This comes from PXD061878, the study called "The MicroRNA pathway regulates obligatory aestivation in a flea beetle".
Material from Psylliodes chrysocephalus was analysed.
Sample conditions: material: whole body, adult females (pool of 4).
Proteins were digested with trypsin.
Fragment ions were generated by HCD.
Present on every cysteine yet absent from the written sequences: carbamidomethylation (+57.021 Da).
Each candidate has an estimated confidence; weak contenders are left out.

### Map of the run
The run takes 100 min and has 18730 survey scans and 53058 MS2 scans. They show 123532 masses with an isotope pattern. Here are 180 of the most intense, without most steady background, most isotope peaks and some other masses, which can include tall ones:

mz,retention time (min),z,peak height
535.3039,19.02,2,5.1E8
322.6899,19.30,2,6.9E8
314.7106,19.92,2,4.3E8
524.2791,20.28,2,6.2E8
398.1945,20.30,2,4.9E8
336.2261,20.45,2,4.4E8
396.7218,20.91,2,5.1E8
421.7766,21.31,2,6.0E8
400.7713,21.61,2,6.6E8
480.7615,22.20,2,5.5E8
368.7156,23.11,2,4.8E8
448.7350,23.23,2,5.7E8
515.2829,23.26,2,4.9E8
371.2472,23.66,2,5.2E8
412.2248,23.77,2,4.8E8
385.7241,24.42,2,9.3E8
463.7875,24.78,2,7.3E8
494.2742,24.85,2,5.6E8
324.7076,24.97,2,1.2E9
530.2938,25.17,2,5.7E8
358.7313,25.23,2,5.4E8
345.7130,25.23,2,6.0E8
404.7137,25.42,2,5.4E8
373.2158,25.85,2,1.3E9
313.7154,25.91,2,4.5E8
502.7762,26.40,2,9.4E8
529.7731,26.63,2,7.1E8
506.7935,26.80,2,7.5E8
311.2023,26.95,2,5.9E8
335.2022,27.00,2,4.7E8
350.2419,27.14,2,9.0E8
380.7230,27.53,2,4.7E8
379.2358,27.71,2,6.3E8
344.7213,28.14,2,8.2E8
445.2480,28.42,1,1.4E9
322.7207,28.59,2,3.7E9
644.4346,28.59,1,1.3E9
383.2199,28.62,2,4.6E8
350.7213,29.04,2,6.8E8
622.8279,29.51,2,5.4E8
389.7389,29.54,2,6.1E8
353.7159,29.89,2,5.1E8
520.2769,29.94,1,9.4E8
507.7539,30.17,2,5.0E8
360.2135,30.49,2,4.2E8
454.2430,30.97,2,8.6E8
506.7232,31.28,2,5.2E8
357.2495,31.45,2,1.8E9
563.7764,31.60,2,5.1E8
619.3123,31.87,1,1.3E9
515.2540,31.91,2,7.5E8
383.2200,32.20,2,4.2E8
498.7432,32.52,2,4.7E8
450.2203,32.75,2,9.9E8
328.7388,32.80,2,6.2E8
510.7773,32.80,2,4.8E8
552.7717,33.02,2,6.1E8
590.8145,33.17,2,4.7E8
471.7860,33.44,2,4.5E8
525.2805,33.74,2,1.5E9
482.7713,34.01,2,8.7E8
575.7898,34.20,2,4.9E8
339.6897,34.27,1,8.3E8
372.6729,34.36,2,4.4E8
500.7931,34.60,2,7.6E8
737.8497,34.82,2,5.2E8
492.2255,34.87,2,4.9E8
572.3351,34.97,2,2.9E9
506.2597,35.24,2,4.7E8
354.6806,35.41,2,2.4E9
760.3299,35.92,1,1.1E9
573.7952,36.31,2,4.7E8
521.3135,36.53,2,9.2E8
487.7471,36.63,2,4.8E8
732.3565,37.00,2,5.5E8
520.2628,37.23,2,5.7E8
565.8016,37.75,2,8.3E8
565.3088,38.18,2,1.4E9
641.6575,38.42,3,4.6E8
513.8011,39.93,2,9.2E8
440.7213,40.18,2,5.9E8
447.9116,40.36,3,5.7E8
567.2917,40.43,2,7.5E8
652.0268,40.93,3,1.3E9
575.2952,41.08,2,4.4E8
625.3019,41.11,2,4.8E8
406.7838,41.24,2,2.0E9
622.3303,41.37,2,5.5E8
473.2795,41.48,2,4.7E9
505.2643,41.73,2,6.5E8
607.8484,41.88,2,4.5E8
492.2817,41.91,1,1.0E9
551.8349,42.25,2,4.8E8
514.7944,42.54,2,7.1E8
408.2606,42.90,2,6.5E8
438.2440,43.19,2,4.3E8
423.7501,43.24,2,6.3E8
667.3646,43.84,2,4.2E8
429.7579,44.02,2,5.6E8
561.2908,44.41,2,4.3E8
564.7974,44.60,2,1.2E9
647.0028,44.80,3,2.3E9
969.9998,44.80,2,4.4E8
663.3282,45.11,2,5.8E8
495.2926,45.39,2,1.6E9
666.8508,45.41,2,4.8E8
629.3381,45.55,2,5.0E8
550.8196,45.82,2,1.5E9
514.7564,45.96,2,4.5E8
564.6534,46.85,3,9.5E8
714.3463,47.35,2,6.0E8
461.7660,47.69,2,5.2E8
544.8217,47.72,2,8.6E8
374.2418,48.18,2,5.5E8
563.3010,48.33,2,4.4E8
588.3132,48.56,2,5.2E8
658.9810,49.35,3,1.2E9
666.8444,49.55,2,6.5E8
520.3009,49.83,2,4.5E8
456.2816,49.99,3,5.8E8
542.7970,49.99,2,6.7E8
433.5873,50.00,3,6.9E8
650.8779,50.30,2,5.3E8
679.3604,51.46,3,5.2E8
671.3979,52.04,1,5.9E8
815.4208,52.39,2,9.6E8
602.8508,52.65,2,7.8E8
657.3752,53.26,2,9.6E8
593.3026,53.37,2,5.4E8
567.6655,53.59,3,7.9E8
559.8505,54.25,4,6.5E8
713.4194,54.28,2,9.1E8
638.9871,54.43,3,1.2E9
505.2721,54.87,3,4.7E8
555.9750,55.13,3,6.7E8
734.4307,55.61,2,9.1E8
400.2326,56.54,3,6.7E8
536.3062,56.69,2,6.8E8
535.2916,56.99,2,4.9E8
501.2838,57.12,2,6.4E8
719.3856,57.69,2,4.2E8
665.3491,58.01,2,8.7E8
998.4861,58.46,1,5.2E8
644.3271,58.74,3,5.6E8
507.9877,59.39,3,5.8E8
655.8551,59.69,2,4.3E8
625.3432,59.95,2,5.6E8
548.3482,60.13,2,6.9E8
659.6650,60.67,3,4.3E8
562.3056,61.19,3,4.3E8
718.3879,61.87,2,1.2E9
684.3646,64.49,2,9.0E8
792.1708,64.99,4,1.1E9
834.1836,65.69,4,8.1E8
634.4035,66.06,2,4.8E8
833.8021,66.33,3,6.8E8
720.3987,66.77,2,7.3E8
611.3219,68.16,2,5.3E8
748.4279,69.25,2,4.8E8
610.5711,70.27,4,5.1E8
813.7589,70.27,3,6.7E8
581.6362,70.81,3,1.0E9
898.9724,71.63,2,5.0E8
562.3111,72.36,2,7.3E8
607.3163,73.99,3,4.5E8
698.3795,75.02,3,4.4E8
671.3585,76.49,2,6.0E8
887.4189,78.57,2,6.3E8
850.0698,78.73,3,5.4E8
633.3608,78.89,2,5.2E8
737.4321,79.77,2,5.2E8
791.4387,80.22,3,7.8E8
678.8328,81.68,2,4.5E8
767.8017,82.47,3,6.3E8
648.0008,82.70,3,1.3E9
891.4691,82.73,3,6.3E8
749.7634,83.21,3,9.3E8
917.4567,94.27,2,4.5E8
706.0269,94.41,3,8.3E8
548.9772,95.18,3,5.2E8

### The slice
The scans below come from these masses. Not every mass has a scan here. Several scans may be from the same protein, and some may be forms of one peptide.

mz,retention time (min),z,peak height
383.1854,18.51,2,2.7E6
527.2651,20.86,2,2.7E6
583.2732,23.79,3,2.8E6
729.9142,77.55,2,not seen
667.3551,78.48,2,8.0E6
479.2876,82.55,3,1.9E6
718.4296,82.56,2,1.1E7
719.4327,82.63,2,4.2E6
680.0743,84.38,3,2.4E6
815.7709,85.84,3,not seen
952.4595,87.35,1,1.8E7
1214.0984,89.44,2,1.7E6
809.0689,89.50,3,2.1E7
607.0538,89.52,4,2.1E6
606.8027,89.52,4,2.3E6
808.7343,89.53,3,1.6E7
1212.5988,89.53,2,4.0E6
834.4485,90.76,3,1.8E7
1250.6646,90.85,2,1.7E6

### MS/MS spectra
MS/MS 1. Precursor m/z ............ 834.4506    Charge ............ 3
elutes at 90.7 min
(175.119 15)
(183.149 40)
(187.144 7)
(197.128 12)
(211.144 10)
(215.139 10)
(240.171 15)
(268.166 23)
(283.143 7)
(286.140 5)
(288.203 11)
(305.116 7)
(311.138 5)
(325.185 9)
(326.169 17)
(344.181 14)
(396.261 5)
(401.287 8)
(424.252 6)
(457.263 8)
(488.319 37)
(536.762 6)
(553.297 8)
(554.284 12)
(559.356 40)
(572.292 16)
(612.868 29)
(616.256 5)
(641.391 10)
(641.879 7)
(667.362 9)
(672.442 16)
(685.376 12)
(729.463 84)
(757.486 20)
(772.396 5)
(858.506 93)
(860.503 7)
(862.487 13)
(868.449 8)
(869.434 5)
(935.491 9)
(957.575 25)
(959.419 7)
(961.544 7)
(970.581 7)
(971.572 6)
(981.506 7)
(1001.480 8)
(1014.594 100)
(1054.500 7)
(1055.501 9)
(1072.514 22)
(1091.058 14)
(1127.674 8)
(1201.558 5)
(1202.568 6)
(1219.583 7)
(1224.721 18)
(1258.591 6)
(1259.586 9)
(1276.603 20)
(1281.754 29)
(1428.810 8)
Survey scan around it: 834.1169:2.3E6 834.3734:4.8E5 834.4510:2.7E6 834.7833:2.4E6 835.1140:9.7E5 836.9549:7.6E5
Fragment annotation:
mz,ion
175.119,y1
183.149,int. PI-CO
187.144,a2
197.128,b2-H2O
211.144,int. PI
215.139,b2
268.166,int. GPI
286.140,int. GVE
288.203,y2
325.185,int. GPIG
326.169,b3-H2O
344.181,b3
401.287,y3
457.263,b4
488.319,y4
553.297,int. PIGVEG
554.284,b5-H2O
559.356,y5
572.292,b5
612.868,y12++
667.362,b6-H2O
672.442,y6
685.376,b6
729.463,y7
858.506,y8
957.575,y9
1001.480,b9
1014.594,y10
1054.500,b10-H2O
1055.501,b10-H2O isotope
1072.514,b10
1127.674,y11
1202.568,b11-NH3
1219.583,b11
1224.721,y12
1258.591,b12-H2O
1259.586,b12-NH3
1276.603,b12
1281.754,y13
1428.810,y14
Assignment: LTELDLSDNAFGPIGVEGLASLLR picked at isotope +1 (prob. 99%)
From: Ran-GTPase activating protein 1 C-terminal domain-containing protein (PSYICH_LOCUS15672, A0A9P0GLP4)

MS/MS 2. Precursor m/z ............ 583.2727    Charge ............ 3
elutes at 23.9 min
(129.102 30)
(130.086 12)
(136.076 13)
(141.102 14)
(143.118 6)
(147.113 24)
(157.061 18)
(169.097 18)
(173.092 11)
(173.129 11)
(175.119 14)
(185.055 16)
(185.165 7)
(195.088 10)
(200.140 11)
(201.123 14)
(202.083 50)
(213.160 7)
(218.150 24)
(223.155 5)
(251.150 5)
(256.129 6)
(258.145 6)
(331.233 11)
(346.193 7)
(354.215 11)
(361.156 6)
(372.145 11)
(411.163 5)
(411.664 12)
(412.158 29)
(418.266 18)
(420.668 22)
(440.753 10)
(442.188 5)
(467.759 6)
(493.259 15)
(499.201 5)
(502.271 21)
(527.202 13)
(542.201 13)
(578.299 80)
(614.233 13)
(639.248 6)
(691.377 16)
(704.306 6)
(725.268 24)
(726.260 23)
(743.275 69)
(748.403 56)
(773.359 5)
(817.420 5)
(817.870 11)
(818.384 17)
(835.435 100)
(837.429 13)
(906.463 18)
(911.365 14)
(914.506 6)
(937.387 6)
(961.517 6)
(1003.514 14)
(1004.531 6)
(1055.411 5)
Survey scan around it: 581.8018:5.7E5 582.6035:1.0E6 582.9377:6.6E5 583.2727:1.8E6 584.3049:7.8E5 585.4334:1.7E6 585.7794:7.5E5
Fragment annotation: none made
Assignment: unknown
Part of the spectrum fits: SNMGHSEPASGLCSLAK/3 at m/z 582.60, with y1 147.113, b2 202.083, y2 218.150, y3 331.233, y4 418.266, b5 527.202, y5 578.299, b6 614.233, y6 691.377, b7 743.275, y7 748.403, y8 835.435, b9 911.365

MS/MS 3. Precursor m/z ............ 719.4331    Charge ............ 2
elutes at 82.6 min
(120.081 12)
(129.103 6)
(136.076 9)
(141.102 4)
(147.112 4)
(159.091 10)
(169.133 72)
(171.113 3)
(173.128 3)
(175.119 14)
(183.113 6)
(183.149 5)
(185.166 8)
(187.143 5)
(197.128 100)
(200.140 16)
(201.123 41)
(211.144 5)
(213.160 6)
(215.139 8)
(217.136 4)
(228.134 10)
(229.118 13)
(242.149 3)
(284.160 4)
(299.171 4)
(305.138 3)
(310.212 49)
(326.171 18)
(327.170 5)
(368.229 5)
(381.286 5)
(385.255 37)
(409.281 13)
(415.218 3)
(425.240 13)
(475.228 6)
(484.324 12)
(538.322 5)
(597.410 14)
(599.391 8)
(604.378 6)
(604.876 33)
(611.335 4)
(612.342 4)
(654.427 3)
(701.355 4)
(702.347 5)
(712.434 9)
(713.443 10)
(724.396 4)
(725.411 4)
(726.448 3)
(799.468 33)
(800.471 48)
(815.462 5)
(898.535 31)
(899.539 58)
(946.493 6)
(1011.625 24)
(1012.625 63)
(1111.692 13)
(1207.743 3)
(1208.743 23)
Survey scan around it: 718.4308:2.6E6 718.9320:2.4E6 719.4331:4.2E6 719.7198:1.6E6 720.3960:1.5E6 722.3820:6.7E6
Fragment annotation:
mz,ion
175.119,y1
201.123,a2
229.118,b2
310.212,int. IPV
326.171,b3
368.229,y3-NH3
385.255,y3
409.281,int. PVIV
415.218,int. IVSD
425.240,b4
484.324,y4
538.322,b5
597.410,y5
604.378,y11++
604.876,y11++ isotope
712.434,y6
713.443,y6 isotope
799.468,y7
800.471,y7 isotope
898.535,y8
899.539,y8 isotope
1011.625,y9
1012.625,y9 isotope
1207.743,y11
1208.743,y11 isotope
Assignment: DIPVIVSDLVPIR picked at isotope +2 (prob. 99%)
From: Uncharacterized protein (PSYICH_LOCUS3412, A0A9P0CPG4)

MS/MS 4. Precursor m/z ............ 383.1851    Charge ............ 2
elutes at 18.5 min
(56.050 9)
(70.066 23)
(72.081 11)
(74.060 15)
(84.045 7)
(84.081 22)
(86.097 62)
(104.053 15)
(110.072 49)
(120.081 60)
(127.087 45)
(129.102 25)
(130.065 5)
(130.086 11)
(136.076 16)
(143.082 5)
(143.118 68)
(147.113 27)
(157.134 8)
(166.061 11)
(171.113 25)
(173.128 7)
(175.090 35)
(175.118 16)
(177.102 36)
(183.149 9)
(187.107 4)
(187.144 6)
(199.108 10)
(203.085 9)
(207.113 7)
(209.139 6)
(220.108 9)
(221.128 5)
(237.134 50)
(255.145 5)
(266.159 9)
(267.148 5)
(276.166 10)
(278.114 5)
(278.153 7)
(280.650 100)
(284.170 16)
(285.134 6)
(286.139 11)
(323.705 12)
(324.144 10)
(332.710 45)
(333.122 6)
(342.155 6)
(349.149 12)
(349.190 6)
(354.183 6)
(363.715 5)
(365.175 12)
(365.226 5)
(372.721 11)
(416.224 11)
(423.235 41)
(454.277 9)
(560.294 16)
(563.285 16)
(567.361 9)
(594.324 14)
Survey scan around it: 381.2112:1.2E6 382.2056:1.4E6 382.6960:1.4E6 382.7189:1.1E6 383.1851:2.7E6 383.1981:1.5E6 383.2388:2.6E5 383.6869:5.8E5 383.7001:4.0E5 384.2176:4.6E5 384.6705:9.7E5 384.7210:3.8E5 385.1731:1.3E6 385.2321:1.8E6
Fragment annotation:
mz,ion
72.081,immonium V
84.081,immonium K-NH3
104.053,immonium M
129.102,y1-H2O
130.086,y1-NH3
147.113,y1
175.090,a2
203.085,b2
278.153,y2
349.190,y3
563.285,y5
Assignment: AMDVAMK (prob. 90%)
From: Charged multivesicular body protein 1b (PSYICH_LOCUS8779, A0A9P0CTG3)

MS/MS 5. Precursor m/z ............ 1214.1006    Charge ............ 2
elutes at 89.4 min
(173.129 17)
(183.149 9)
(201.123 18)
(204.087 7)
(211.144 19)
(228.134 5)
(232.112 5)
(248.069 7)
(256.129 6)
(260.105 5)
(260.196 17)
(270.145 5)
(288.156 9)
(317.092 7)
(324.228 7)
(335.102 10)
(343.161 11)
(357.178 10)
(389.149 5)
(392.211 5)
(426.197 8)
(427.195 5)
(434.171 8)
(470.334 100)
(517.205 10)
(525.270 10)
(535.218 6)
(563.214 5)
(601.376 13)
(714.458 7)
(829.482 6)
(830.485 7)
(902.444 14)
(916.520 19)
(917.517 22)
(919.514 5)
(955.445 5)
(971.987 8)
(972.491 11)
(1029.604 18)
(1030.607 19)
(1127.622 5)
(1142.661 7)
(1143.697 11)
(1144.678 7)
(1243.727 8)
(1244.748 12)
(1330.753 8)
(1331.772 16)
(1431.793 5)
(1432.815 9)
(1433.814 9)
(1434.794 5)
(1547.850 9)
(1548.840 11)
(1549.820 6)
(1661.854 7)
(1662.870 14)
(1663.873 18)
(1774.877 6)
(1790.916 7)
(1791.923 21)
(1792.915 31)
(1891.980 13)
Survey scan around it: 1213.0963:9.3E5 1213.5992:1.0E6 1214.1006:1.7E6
Fragment annotation:
mz,ion
173.129,a2
201.123,b2
260.196,y2
270.145,b3-H2O
288.156,b3
317.092,int. SSC-H2O
324.228,int. PLI
335.102,int. SSC
357.178,b4-H2O
389.149,int. CVE
434.171,int. SSCV
470.334,y4
517.205,b5-H2O
535.218,b5
601.376,y5
714.458,y6
829.482,y7
830.485,y7 isotope
916.520,y8
917.517,y8 isotope
1029.604,y9
1030.607,y9 isotope
1243.727,y11
1330.753,y12
1431.793,y13
1661.854,y15
1662.870,y15 isotope
1663.873,y15 2nd isotope
1790.916,y16
1791.923,y16 isotope
1792.915,y16 2nd isotope
Assignment: SISSCVEDDTSTLLSDLMPLIK picked at isotope +3 (prob. 99%)
From: Uncharacterized protein (PSYICH_LOCUS3412, A0A9P0CPG4)

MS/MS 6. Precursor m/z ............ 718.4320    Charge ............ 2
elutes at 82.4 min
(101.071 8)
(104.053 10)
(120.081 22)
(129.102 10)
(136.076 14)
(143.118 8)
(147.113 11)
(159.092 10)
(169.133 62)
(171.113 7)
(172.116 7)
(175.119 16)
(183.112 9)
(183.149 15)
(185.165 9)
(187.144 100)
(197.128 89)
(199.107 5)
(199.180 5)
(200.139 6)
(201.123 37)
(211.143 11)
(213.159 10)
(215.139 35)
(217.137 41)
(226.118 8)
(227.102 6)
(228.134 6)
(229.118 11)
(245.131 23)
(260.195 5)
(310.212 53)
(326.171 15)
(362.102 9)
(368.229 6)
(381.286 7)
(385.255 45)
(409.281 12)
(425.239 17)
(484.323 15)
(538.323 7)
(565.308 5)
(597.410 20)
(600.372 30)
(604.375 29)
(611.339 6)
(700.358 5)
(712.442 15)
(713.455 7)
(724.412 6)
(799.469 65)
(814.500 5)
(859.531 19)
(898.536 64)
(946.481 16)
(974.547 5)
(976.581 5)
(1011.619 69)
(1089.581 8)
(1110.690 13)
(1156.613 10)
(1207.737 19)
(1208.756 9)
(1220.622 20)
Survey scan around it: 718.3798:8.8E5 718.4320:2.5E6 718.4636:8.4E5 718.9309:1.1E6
Fragment annotation:
mz,ion
175.119,y1
201.123,a2
229.118,b2
310.212,int. IPV
326.171,b3
368.229,y3-NH3
385.255,y3
409.281,int. PVIV
425.239,b4
484.323,y4
538.323,b5
597.410,y5
604.375,y11++
611.339,int. PVIVSD
799.469,y7
898.536,y8
1011.619,y9
1110.690,y10
1207.737,y11
Assignment: DIPVIVSDLVPIR (prob. 99%)
From: Uncharacterized protein (PSYICH_LOCUS3412, A0A9P0CPG4)

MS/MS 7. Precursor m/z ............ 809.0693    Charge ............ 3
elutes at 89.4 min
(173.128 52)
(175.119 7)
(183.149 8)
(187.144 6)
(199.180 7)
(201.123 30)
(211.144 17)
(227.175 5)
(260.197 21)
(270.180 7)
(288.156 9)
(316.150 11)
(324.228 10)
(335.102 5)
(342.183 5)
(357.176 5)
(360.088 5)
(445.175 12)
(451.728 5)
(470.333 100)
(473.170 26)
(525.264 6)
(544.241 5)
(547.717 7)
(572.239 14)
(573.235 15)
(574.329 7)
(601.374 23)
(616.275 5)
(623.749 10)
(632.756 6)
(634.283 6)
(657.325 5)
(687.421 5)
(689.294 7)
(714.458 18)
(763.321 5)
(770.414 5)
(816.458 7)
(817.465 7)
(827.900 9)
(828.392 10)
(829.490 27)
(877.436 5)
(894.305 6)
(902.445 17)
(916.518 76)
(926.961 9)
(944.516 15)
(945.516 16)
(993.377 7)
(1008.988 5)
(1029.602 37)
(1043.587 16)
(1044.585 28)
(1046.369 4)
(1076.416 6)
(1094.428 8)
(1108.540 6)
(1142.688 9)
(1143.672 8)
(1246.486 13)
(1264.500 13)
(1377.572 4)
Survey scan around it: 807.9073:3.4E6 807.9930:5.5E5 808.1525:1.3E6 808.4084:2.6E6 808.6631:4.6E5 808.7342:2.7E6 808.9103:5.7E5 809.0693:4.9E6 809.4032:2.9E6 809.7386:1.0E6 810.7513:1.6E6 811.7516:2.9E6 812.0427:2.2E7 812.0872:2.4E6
Fragment annotation:
mz,ion
173.128,a2
183.149,int. PL-CO
187.144,y3++
199.180,int. LL-CO
201.123,b2
211.144,int. PL
227.175,int. LL
260.197,y2
288.156,b3
316.150,int. LSD
324.228,int. PLI
335.102,int. SSC
342.183,int. LMP
357.176,b4-H2O
470.333,y4
601.374,y5
616.275,b6-H2O
634.283,b6
714.458,y6
829.490,y7
916.518,y8
993.377,b9
1029.602,y9
1076.416,b10-H2O
1094.428,b10
1142.688,y10
1264.500,b12-H2O
1377.572,b13-H2O
Assignment: SISSCVEDDTSTLLSDLMPLIK picked at isotope +1 (prob. 99%)
From: Uncharacterized protein (PSYICH_LOCUS3412, A0A9P0CPG4)

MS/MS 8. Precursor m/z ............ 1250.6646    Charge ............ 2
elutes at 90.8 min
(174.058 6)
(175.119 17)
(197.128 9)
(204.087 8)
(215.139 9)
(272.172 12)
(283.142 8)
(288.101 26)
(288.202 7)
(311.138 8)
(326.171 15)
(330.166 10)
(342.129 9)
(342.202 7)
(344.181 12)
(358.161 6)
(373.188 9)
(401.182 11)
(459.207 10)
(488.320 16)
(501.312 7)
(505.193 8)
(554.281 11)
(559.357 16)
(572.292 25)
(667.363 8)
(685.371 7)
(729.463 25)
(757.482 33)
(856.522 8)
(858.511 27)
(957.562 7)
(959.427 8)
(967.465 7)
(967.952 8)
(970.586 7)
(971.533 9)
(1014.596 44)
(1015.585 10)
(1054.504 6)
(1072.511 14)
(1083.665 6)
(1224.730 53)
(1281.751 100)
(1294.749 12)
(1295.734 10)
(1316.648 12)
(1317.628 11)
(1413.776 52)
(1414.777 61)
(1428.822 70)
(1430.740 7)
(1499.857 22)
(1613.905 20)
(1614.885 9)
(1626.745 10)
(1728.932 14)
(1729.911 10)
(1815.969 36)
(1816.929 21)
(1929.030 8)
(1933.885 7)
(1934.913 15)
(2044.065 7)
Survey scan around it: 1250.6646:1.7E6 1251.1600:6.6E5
Fragment annotation:
mz,ion
175.119,y1
197.128,b2-H2O
215.139,b2
288.202,y2
326.171,b3-H2O
342.202,int. LDL
344.181,b3
358.161,int. ELD
373.188,int. AFGP
459.207,int. TELD
488.320,y4
554.281,b5-H2O
559.357,y5
572.292,b5
667.363,b6-H2O
685.371,b6
729.463,y7
858.511,y8
957.562,y9
1014.596,y10
1054.504,b10-H2O
1072.511,b10
1224.730,y12
1281.751,y13
1428.822,y14
1499.857,y15
1613.905,y16
1728.932,y17
1815.969,y18
1929.030,y19
2044.065,y20
Assignment: LTELDLSDNAFGPIGVEGLASLLR (prob. 99%)
From: Ran-GTPase activating protein 1 C-terminal domain-containing protein (PSYICH_LOCUS15672, A0A9P0GLP4)

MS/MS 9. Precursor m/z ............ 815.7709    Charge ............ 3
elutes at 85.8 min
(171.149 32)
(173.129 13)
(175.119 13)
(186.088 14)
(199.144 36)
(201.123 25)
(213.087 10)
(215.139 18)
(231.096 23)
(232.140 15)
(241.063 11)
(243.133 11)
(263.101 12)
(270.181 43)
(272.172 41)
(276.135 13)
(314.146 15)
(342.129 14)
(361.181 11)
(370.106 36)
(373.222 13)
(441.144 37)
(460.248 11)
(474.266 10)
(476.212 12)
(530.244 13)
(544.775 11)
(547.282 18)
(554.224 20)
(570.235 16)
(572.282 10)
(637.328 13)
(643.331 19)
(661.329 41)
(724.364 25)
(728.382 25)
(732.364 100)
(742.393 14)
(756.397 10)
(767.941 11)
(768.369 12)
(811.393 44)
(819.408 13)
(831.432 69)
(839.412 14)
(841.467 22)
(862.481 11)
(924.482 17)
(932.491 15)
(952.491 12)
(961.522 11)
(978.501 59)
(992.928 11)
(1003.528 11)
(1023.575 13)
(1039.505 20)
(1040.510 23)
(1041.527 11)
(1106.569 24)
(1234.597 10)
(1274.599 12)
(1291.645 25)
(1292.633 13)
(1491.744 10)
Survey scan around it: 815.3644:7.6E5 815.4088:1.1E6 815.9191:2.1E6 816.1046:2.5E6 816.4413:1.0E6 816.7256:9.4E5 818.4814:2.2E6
Fragment annotation:
mz,ion
171.149,a2
173.129,int. LS-CO
175.119,y1
186.088,int. GQ
199.144,b2
201.123,int. LS
215.139,int. LT
243.133,int. EI
270.181,b3
272.172,y2
276.135,int. QF
314.146,int. GQQ
373.222,y3
460.248,y4
544.775,y10-H2O++
547.282,y5
661.329,y6
728.382,b7
732.364,y7
831.432,y8
841.467,b8
978.501,y9
1023.575,b10-H2O
1106.569,y10
1291.645,y12
1491.744,y14
Assignment: VVALTDEILSLGQQFVANSSTPR (prob. 99%)
From: Peptidase M3A/M3B catalytic domain-containing protein (PSYICH_LOCUS4122, A0A9P0CPI1)

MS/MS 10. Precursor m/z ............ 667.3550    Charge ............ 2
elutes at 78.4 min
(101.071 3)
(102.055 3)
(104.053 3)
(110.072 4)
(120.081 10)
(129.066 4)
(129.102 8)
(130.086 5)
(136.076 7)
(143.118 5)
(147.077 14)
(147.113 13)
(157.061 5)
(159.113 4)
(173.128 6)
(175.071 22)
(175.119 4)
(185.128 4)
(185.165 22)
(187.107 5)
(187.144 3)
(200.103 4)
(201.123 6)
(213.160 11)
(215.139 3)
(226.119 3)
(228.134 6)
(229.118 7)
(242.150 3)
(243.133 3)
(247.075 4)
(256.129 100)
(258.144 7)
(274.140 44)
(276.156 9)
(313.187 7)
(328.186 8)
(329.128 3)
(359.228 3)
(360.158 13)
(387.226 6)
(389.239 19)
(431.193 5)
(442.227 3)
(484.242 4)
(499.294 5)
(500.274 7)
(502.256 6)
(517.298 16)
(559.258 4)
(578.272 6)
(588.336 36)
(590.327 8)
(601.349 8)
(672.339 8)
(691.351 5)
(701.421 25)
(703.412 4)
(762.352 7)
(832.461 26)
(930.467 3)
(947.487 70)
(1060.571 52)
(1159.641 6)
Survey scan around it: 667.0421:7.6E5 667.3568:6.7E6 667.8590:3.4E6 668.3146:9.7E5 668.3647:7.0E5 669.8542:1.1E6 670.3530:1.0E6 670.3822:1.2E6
Fragment annotation:
mz,ion
101.071,immonium Q
102.055,immonium E
104.053,immonium M
129.102,y1-H2O
130.086,y1-NH3
147.077,a2
147.113,y1
157.061,b2-H2O
159.113,int. SV-CO
175.071,b2
185.128,int. LA
185.165,int. VL-CO
187.107,int. SV
200.103,int. AQ
201.123,int. LD-CO
213.160,int. VL
215.139,int. LE-CO
229.118,int. LD
242.150,int. QL
243.133,int. LE
247.075,int. DM
256.129,b3-H2O
258.144,y2-H2O
274.140,b3
276.156,y2
313.187,int. LAQ
328.186,int. VLD
359.228,a4
360.158,int. LDM
387.226,b4
389.239,y3
431.193,int. DMLA
442.227,int. AQLE
484.242,b5-H2O
500.274,y4-NH3
502.256,b5
517.298,y4
588.336,y5
701.421,y6
832.461,y7
930.467,y8-NH3
947.487,y8
1060.571,y9
1159.641,y10
Assignment: SSVLDMLAQLEK (prob. 99%)
From: Uncharacterized protein (PSYICH_LOCUS3412, A0A9P0CPG4)

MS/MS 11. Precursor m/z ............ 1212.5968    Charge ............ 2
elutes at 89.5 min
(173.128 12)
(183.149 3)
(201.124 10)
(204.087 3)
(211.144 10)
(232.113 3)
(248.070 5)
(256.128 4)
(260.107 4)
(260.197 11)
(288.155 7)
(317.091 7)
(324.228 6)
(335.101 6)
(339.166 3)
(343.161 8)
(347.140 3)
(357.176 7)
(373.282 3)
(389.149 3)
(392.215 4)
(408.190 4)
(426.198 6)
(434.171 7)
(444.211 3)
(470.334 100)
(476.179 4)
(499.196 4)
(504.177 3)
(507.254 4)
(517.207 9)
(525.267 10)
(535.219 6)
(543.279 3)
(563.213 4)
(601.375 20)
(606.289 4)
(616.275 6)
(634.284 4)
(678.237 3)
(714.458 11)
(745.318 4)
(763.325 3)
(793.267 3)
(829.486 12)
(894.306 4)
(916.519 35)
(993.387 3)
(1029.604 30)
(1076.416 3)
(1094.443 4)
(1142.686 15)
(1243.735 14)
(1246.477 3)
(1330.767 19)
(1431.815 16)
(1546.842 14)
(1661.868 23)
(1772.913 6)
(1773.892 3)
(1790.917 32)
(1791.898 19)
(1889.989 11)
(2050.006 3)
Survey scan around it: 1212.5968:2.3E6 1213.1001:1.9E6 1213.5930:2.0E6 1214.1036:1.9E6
Fragment annotation:
mz,ion
173.128,a2
183.149,int. PL-CO
201.124,b2
211.144,int. PL
232.113,int. CV-CO
248.070,int. SC
260.107,int. CV
260.197,y2
288.155,b3
317.091,int. SSC-H2O
324.228,int. PLI
335.101,int. SSC
347.140,int. SCV
357.176,b4-H2O
373.282,y3
389.149,int. CVE
434.171,int. SSCV
470.334,y4
476.179,int. SCVE
504.177,int. CVED
517.207,b5-H2O
535.219,b5
601.375,y5
606.289,a6
616.275,b6-H2O
634.284,b6
714.458,y6
745.318,b7-H2O
763.325,b7
829.486,y7
916.519,y8
993.387,b9
1029.604,y9
1076.416,b10-H2O
1142.686,y10
1243.735,y11
1330.767,y12
1431.815,y13
1546.842,y14
1661.868,y15
1772.913,y16-H2O
1773.892,y16-NH3
1790.917,y16
1889.989,y17
2050.006,y18
Assignment: SISSCVEDDTSTLLSDLMPLIK (prob. 99%)
From: Uncharacterized protein (PSYICH_LOCUS3412, A0A9P0CPG4)

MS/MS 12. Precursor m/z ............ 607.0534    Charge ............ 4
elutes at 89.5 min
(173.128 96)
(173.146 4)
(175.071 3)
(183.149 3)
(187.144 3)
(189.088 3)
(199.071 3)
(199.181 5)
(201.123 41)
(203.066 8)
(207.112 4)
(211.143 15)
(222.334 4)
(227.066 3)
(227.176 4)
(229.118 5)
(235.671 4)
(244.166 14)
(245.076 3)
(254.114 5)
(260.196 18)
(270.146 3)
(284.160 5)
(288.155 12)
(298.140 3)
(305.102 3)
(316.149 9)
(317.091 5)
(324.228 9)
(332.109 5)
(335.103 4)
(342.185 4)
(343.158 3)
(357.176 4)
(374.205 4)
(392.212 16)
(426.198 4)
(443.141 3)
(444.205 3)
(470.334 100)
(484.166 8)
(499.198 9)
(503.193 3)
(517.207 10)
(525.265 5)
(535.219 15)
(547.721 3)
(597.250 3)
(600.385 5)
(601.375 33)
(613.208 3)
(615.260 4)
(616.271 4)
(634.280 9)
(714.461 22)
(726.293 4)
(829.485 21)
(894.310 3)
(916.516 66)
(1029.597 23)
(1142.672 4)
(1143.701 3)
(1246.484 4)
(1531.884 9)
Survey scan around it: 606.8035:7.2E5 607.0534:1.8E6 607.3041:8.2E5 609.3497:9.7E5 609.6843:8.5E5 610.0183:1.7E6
Fragment annotation:
mz,ion
173.128,a2
175.071,int. SS
183.149,int. PL-CO
187.144,y3++
189.088,int. TS
199.181,int. LL-CO
201.123,b2
203.066,int. SD
211.143,int. PL
227.066,int. ED-H2O
227.176,int. LL
229.118,int. VE
235.671,y4++
245.076,int. ED
260.196,y2
270.146,b3-H2O
288.155,b3
298.140,int. LSD-H2O
316.149,int. LSD
317.091,int. SSC-H2O
324.228,int. PLI
332.109,int. DDT
335.103,int. SSC
342.185,int. LMP
357.176,b4-H2O
470.334,y4
517.207,b5-H2O
535.219,b5
601.375,y5
616.271,b6-H2O
634.280,b6
714.461,y6
829.485,y7
916.516,y8
1029.597,y9
1142.672,y10
Assignment: SISSCVEDDTSTLLSDLMPLIK picked at isotope +1 (prob. 99%)
From: Uncharacterized protein (PSYICH_LOCUS3412, A0A9P0CPG4)

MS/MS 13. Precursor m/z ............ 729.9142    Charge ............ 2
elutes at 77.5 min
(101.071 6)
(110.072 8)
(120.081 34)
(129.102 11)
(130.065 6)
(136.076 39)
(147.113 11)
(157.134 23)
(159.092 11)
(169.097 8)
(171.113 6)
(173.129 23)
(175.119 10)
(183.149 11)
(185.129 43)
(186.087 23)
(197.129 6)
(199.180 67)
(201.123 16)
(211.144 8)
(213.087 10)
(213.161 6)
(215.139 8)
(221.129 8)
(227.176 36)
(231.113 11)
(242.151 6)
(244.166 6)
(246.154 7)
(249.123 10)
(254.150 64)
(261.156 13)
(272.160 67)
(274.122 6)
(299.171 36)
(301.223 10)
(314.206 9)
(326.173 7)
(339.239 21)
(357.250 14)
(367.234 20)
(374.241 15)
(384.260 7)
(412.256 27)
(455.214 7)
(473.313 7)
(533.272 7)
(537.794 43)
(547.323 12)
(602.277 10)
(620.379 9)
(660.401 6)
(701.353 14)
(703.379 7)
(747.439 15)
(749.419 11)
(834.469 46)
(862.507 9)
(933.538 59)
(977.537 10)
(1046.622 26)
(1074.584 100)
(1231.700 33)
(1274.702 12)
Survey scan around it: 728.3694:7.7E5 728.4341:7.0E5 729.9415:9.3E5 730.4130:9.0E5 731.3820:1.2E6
Fragment annotation: none made
Assignment: no reliable match

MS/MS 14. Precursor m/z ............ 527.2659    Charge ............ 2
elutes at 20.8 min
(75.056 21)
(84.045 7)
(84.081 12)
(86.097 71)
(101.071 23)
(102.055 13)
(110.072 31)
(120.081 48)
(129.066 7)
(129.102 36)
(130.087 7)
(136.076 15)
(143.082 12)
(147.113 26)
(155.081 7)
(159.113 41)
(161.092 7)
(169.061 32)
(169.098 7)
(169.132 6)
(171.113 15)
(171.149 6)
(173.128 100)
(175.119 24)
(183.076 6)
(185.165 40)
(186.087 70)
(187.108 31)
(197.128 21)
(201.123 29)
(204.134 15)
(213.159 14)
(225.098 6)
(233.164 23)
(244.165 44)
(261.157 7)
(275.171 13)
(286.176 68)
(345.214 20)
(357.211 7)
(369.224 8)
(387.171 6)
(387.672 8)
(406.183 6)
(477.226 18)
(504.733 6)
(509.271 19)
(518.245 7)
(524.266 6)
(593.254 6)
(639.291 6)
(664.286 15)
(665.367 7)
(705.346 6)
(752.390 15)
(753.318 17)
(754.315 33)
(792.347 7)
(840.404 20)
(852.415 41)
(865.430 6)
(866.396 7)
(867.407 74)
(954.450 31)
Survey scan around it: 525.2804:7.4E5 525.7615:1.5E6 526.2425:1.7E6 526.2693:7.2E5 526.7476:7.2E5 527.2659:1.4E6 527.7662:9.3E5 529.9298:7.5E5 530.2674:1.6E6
Fragment annotation:
mz,ion
84.081,immonium K-NH3
120.081,immonium F
129.102,y1-H2O
130.087,y1-NH3
147.113,y1
159.113,a2
169.098,b2-H2O
187.108,b2
204.134,y2
275.171,y3
509.271,y5
665.367,y7
752.390,y8
954.450,y10
Assignment: VSDSGVSFAGK (prob. 99%)
From: Ran-GTPase activating protein 1 C-terminal domain-containing protein (PSYICH_LOCUS15672, A0A9P0GLP4)

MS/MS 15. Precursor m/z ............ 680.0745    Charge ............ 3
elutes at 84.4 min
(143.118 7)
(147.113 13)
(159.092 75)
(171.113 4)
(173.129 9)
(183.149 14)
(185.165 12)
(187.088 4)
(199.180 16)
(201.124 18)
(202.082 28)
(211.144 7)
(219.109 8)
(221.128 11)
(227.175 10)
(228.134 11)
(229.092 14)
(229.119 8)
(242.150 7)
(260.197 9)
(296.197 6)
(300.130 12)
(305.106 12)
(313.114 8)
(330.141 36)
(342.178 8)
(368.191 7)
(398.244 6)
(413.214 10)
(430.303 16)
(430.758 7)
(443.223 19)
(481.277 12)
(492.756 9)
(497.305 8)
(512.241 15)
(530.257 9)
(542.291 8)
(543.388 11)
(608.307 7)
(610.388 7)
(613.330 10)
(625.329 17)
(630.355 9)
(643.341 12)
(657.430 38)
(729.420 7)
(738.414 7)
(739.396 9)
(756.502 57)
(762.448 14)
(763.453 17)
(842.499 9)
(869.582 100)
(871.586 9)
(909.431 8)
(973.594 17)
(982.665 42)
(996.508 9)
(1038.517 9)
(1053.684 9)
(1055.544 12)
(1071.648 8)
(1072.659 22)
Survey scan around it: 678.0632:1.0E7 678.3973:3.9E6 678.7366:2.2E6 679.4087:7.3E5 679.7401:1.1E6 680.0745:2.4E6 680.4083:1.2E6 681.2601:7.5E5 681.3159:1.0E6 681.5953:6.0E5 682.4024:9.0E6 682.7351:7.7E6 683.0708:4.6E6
Fragment annotation:
mz,ion
143.118,int. LG-CO
147.113,y1
171.113,int. LG
173.129,int. LS-CO
199.180,int. II-CO
201.124,int. LS
202.082,b2
227.175,int. II
228.134,int. IN
229.092,int. NN
242.150,int. QL
260.197,y2
300.130,int. NNA
313.114,b3-NH3
330.141,b3
342.178,int. INN
413.214,int. INNA
430.303,y4
443.223,b4
530.257,b5
543.388,y5
625.329,b6-H2O
643.341,b6
657.430,y6
738.414,b7-H2O
739.396,b7-NH3
756.502,y7
869.582,y8
982.665,y9
1038.517,b10-NH3
1055.544,b10
Assignment: SNQLSIINNAILVNLGLIK picked at isotope +1 (prob. 99%)
From: Ran-GTPase activating protein 1 C-terminal domain-containing protein (PSYICH_LOCUS15672, A0A9P0GLP4)

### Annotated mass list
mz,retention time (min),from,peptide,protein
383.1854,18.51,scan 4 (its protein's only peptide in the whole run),AMDVAMK,Charged multivesicular body protein 1b (A0A9P0CTG3) (rests on one peptide)
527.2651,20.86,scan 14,VSDSGVSFAGK,Ran-GTPase activating protein 1 C-terminal domain-containing protein (A0A9P0GLP4)
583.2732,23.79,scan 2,unassigned,-
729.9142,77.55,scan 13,unassigned,-
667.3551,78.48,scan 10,SSVLDMLAQLEK,Uncharacterized protein (A0A9P0CPG4)
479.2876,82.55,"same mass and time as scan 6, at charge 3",DIPVIVSDLVPIR,Uncharacterized protein (A0A9P0CPG4)
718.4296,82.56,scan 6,DIPVIVSDLVPIR,Uncharacterized protein (A0A9P0CPG4)
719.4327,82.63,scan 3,DIPVIVSDLVPIR picked at isotope +2,Uncharacterized protein (A0A9P0CPG4)
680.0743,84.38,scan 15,SNQLSIINNAILVNLGLIK picked at isotope +1,Ran-GTPase activating protein 1 C-terminal domain-containing protein (A0A9P0GLP4)
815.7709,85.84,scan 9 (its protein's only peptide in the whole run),VVALTDEILSLGQQFVANSSTPR,Peptidase M3A/M3B catalytic domain-containing protein (A0A9P0CPI1) (rests on one peptide)
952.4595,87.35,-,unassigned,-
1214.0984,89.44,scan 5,SISSCVEDDTSTLLSDLMPLIK picked at isotope +3,Uncharacterized protein (A0A9P0CPG4)
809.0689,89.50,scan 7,SISSCVEDDTSTLLSDLMPLIK picked at isotope +1,Uncharacterized protein (A0A9P0CPG4)
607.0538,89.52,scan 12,SISSCVEDDTSTLLSDLMPLIK picked at isotope +1,Uncharacterized protein (A0A9P0CPG4)
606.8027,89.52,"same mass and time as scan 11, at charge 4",SISSCVEDDTSTLLSDLMPLIK,Uncharacterized protein (A0A9P0CPG4)
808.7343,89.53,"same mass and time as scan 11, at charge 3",SISSCVEDDTSTLLSDLMPLIK,Uncharacterized protein (A0A9P0CPG4)
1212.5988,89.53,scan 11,SISSCVEDDTSTLLSDLMPLIK,Uncharacterized protein (A0A9P0CPG4)
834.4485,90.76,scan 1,LTELDLSDNAFGPIGVEGLASLLR picked at isotope +1,Ran-GTPase activating protein 1 C-terminal domain-containing protein (A0A9P0GLP4)
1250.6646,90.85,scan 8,LTELDLSDNAFGPIGVEGLASLLR,Ran-GTPase activating protein 1 C-terminal domain-containing protein (A0A9P0GLP4)

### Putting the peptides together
- Scans 1, 8, 14 and 15: 3 peptides of Ran-GTPase activating protein 1 C-terminal domain-containing protein (PSYICH_LOCUS15672, A0A9P0GLP4). These scans cover residues 18-28, 114-137 and 494-512 of its 575 residues.
- Scans 3, 5, 6, 7, 10, 11 and 12: 3 peptides of Uncharacterized protein (PSYICH_LOCUS3412, A0A9P0CPG4). These scans cover residues 124-145, 189-201 and 217-228 of its 239 residues.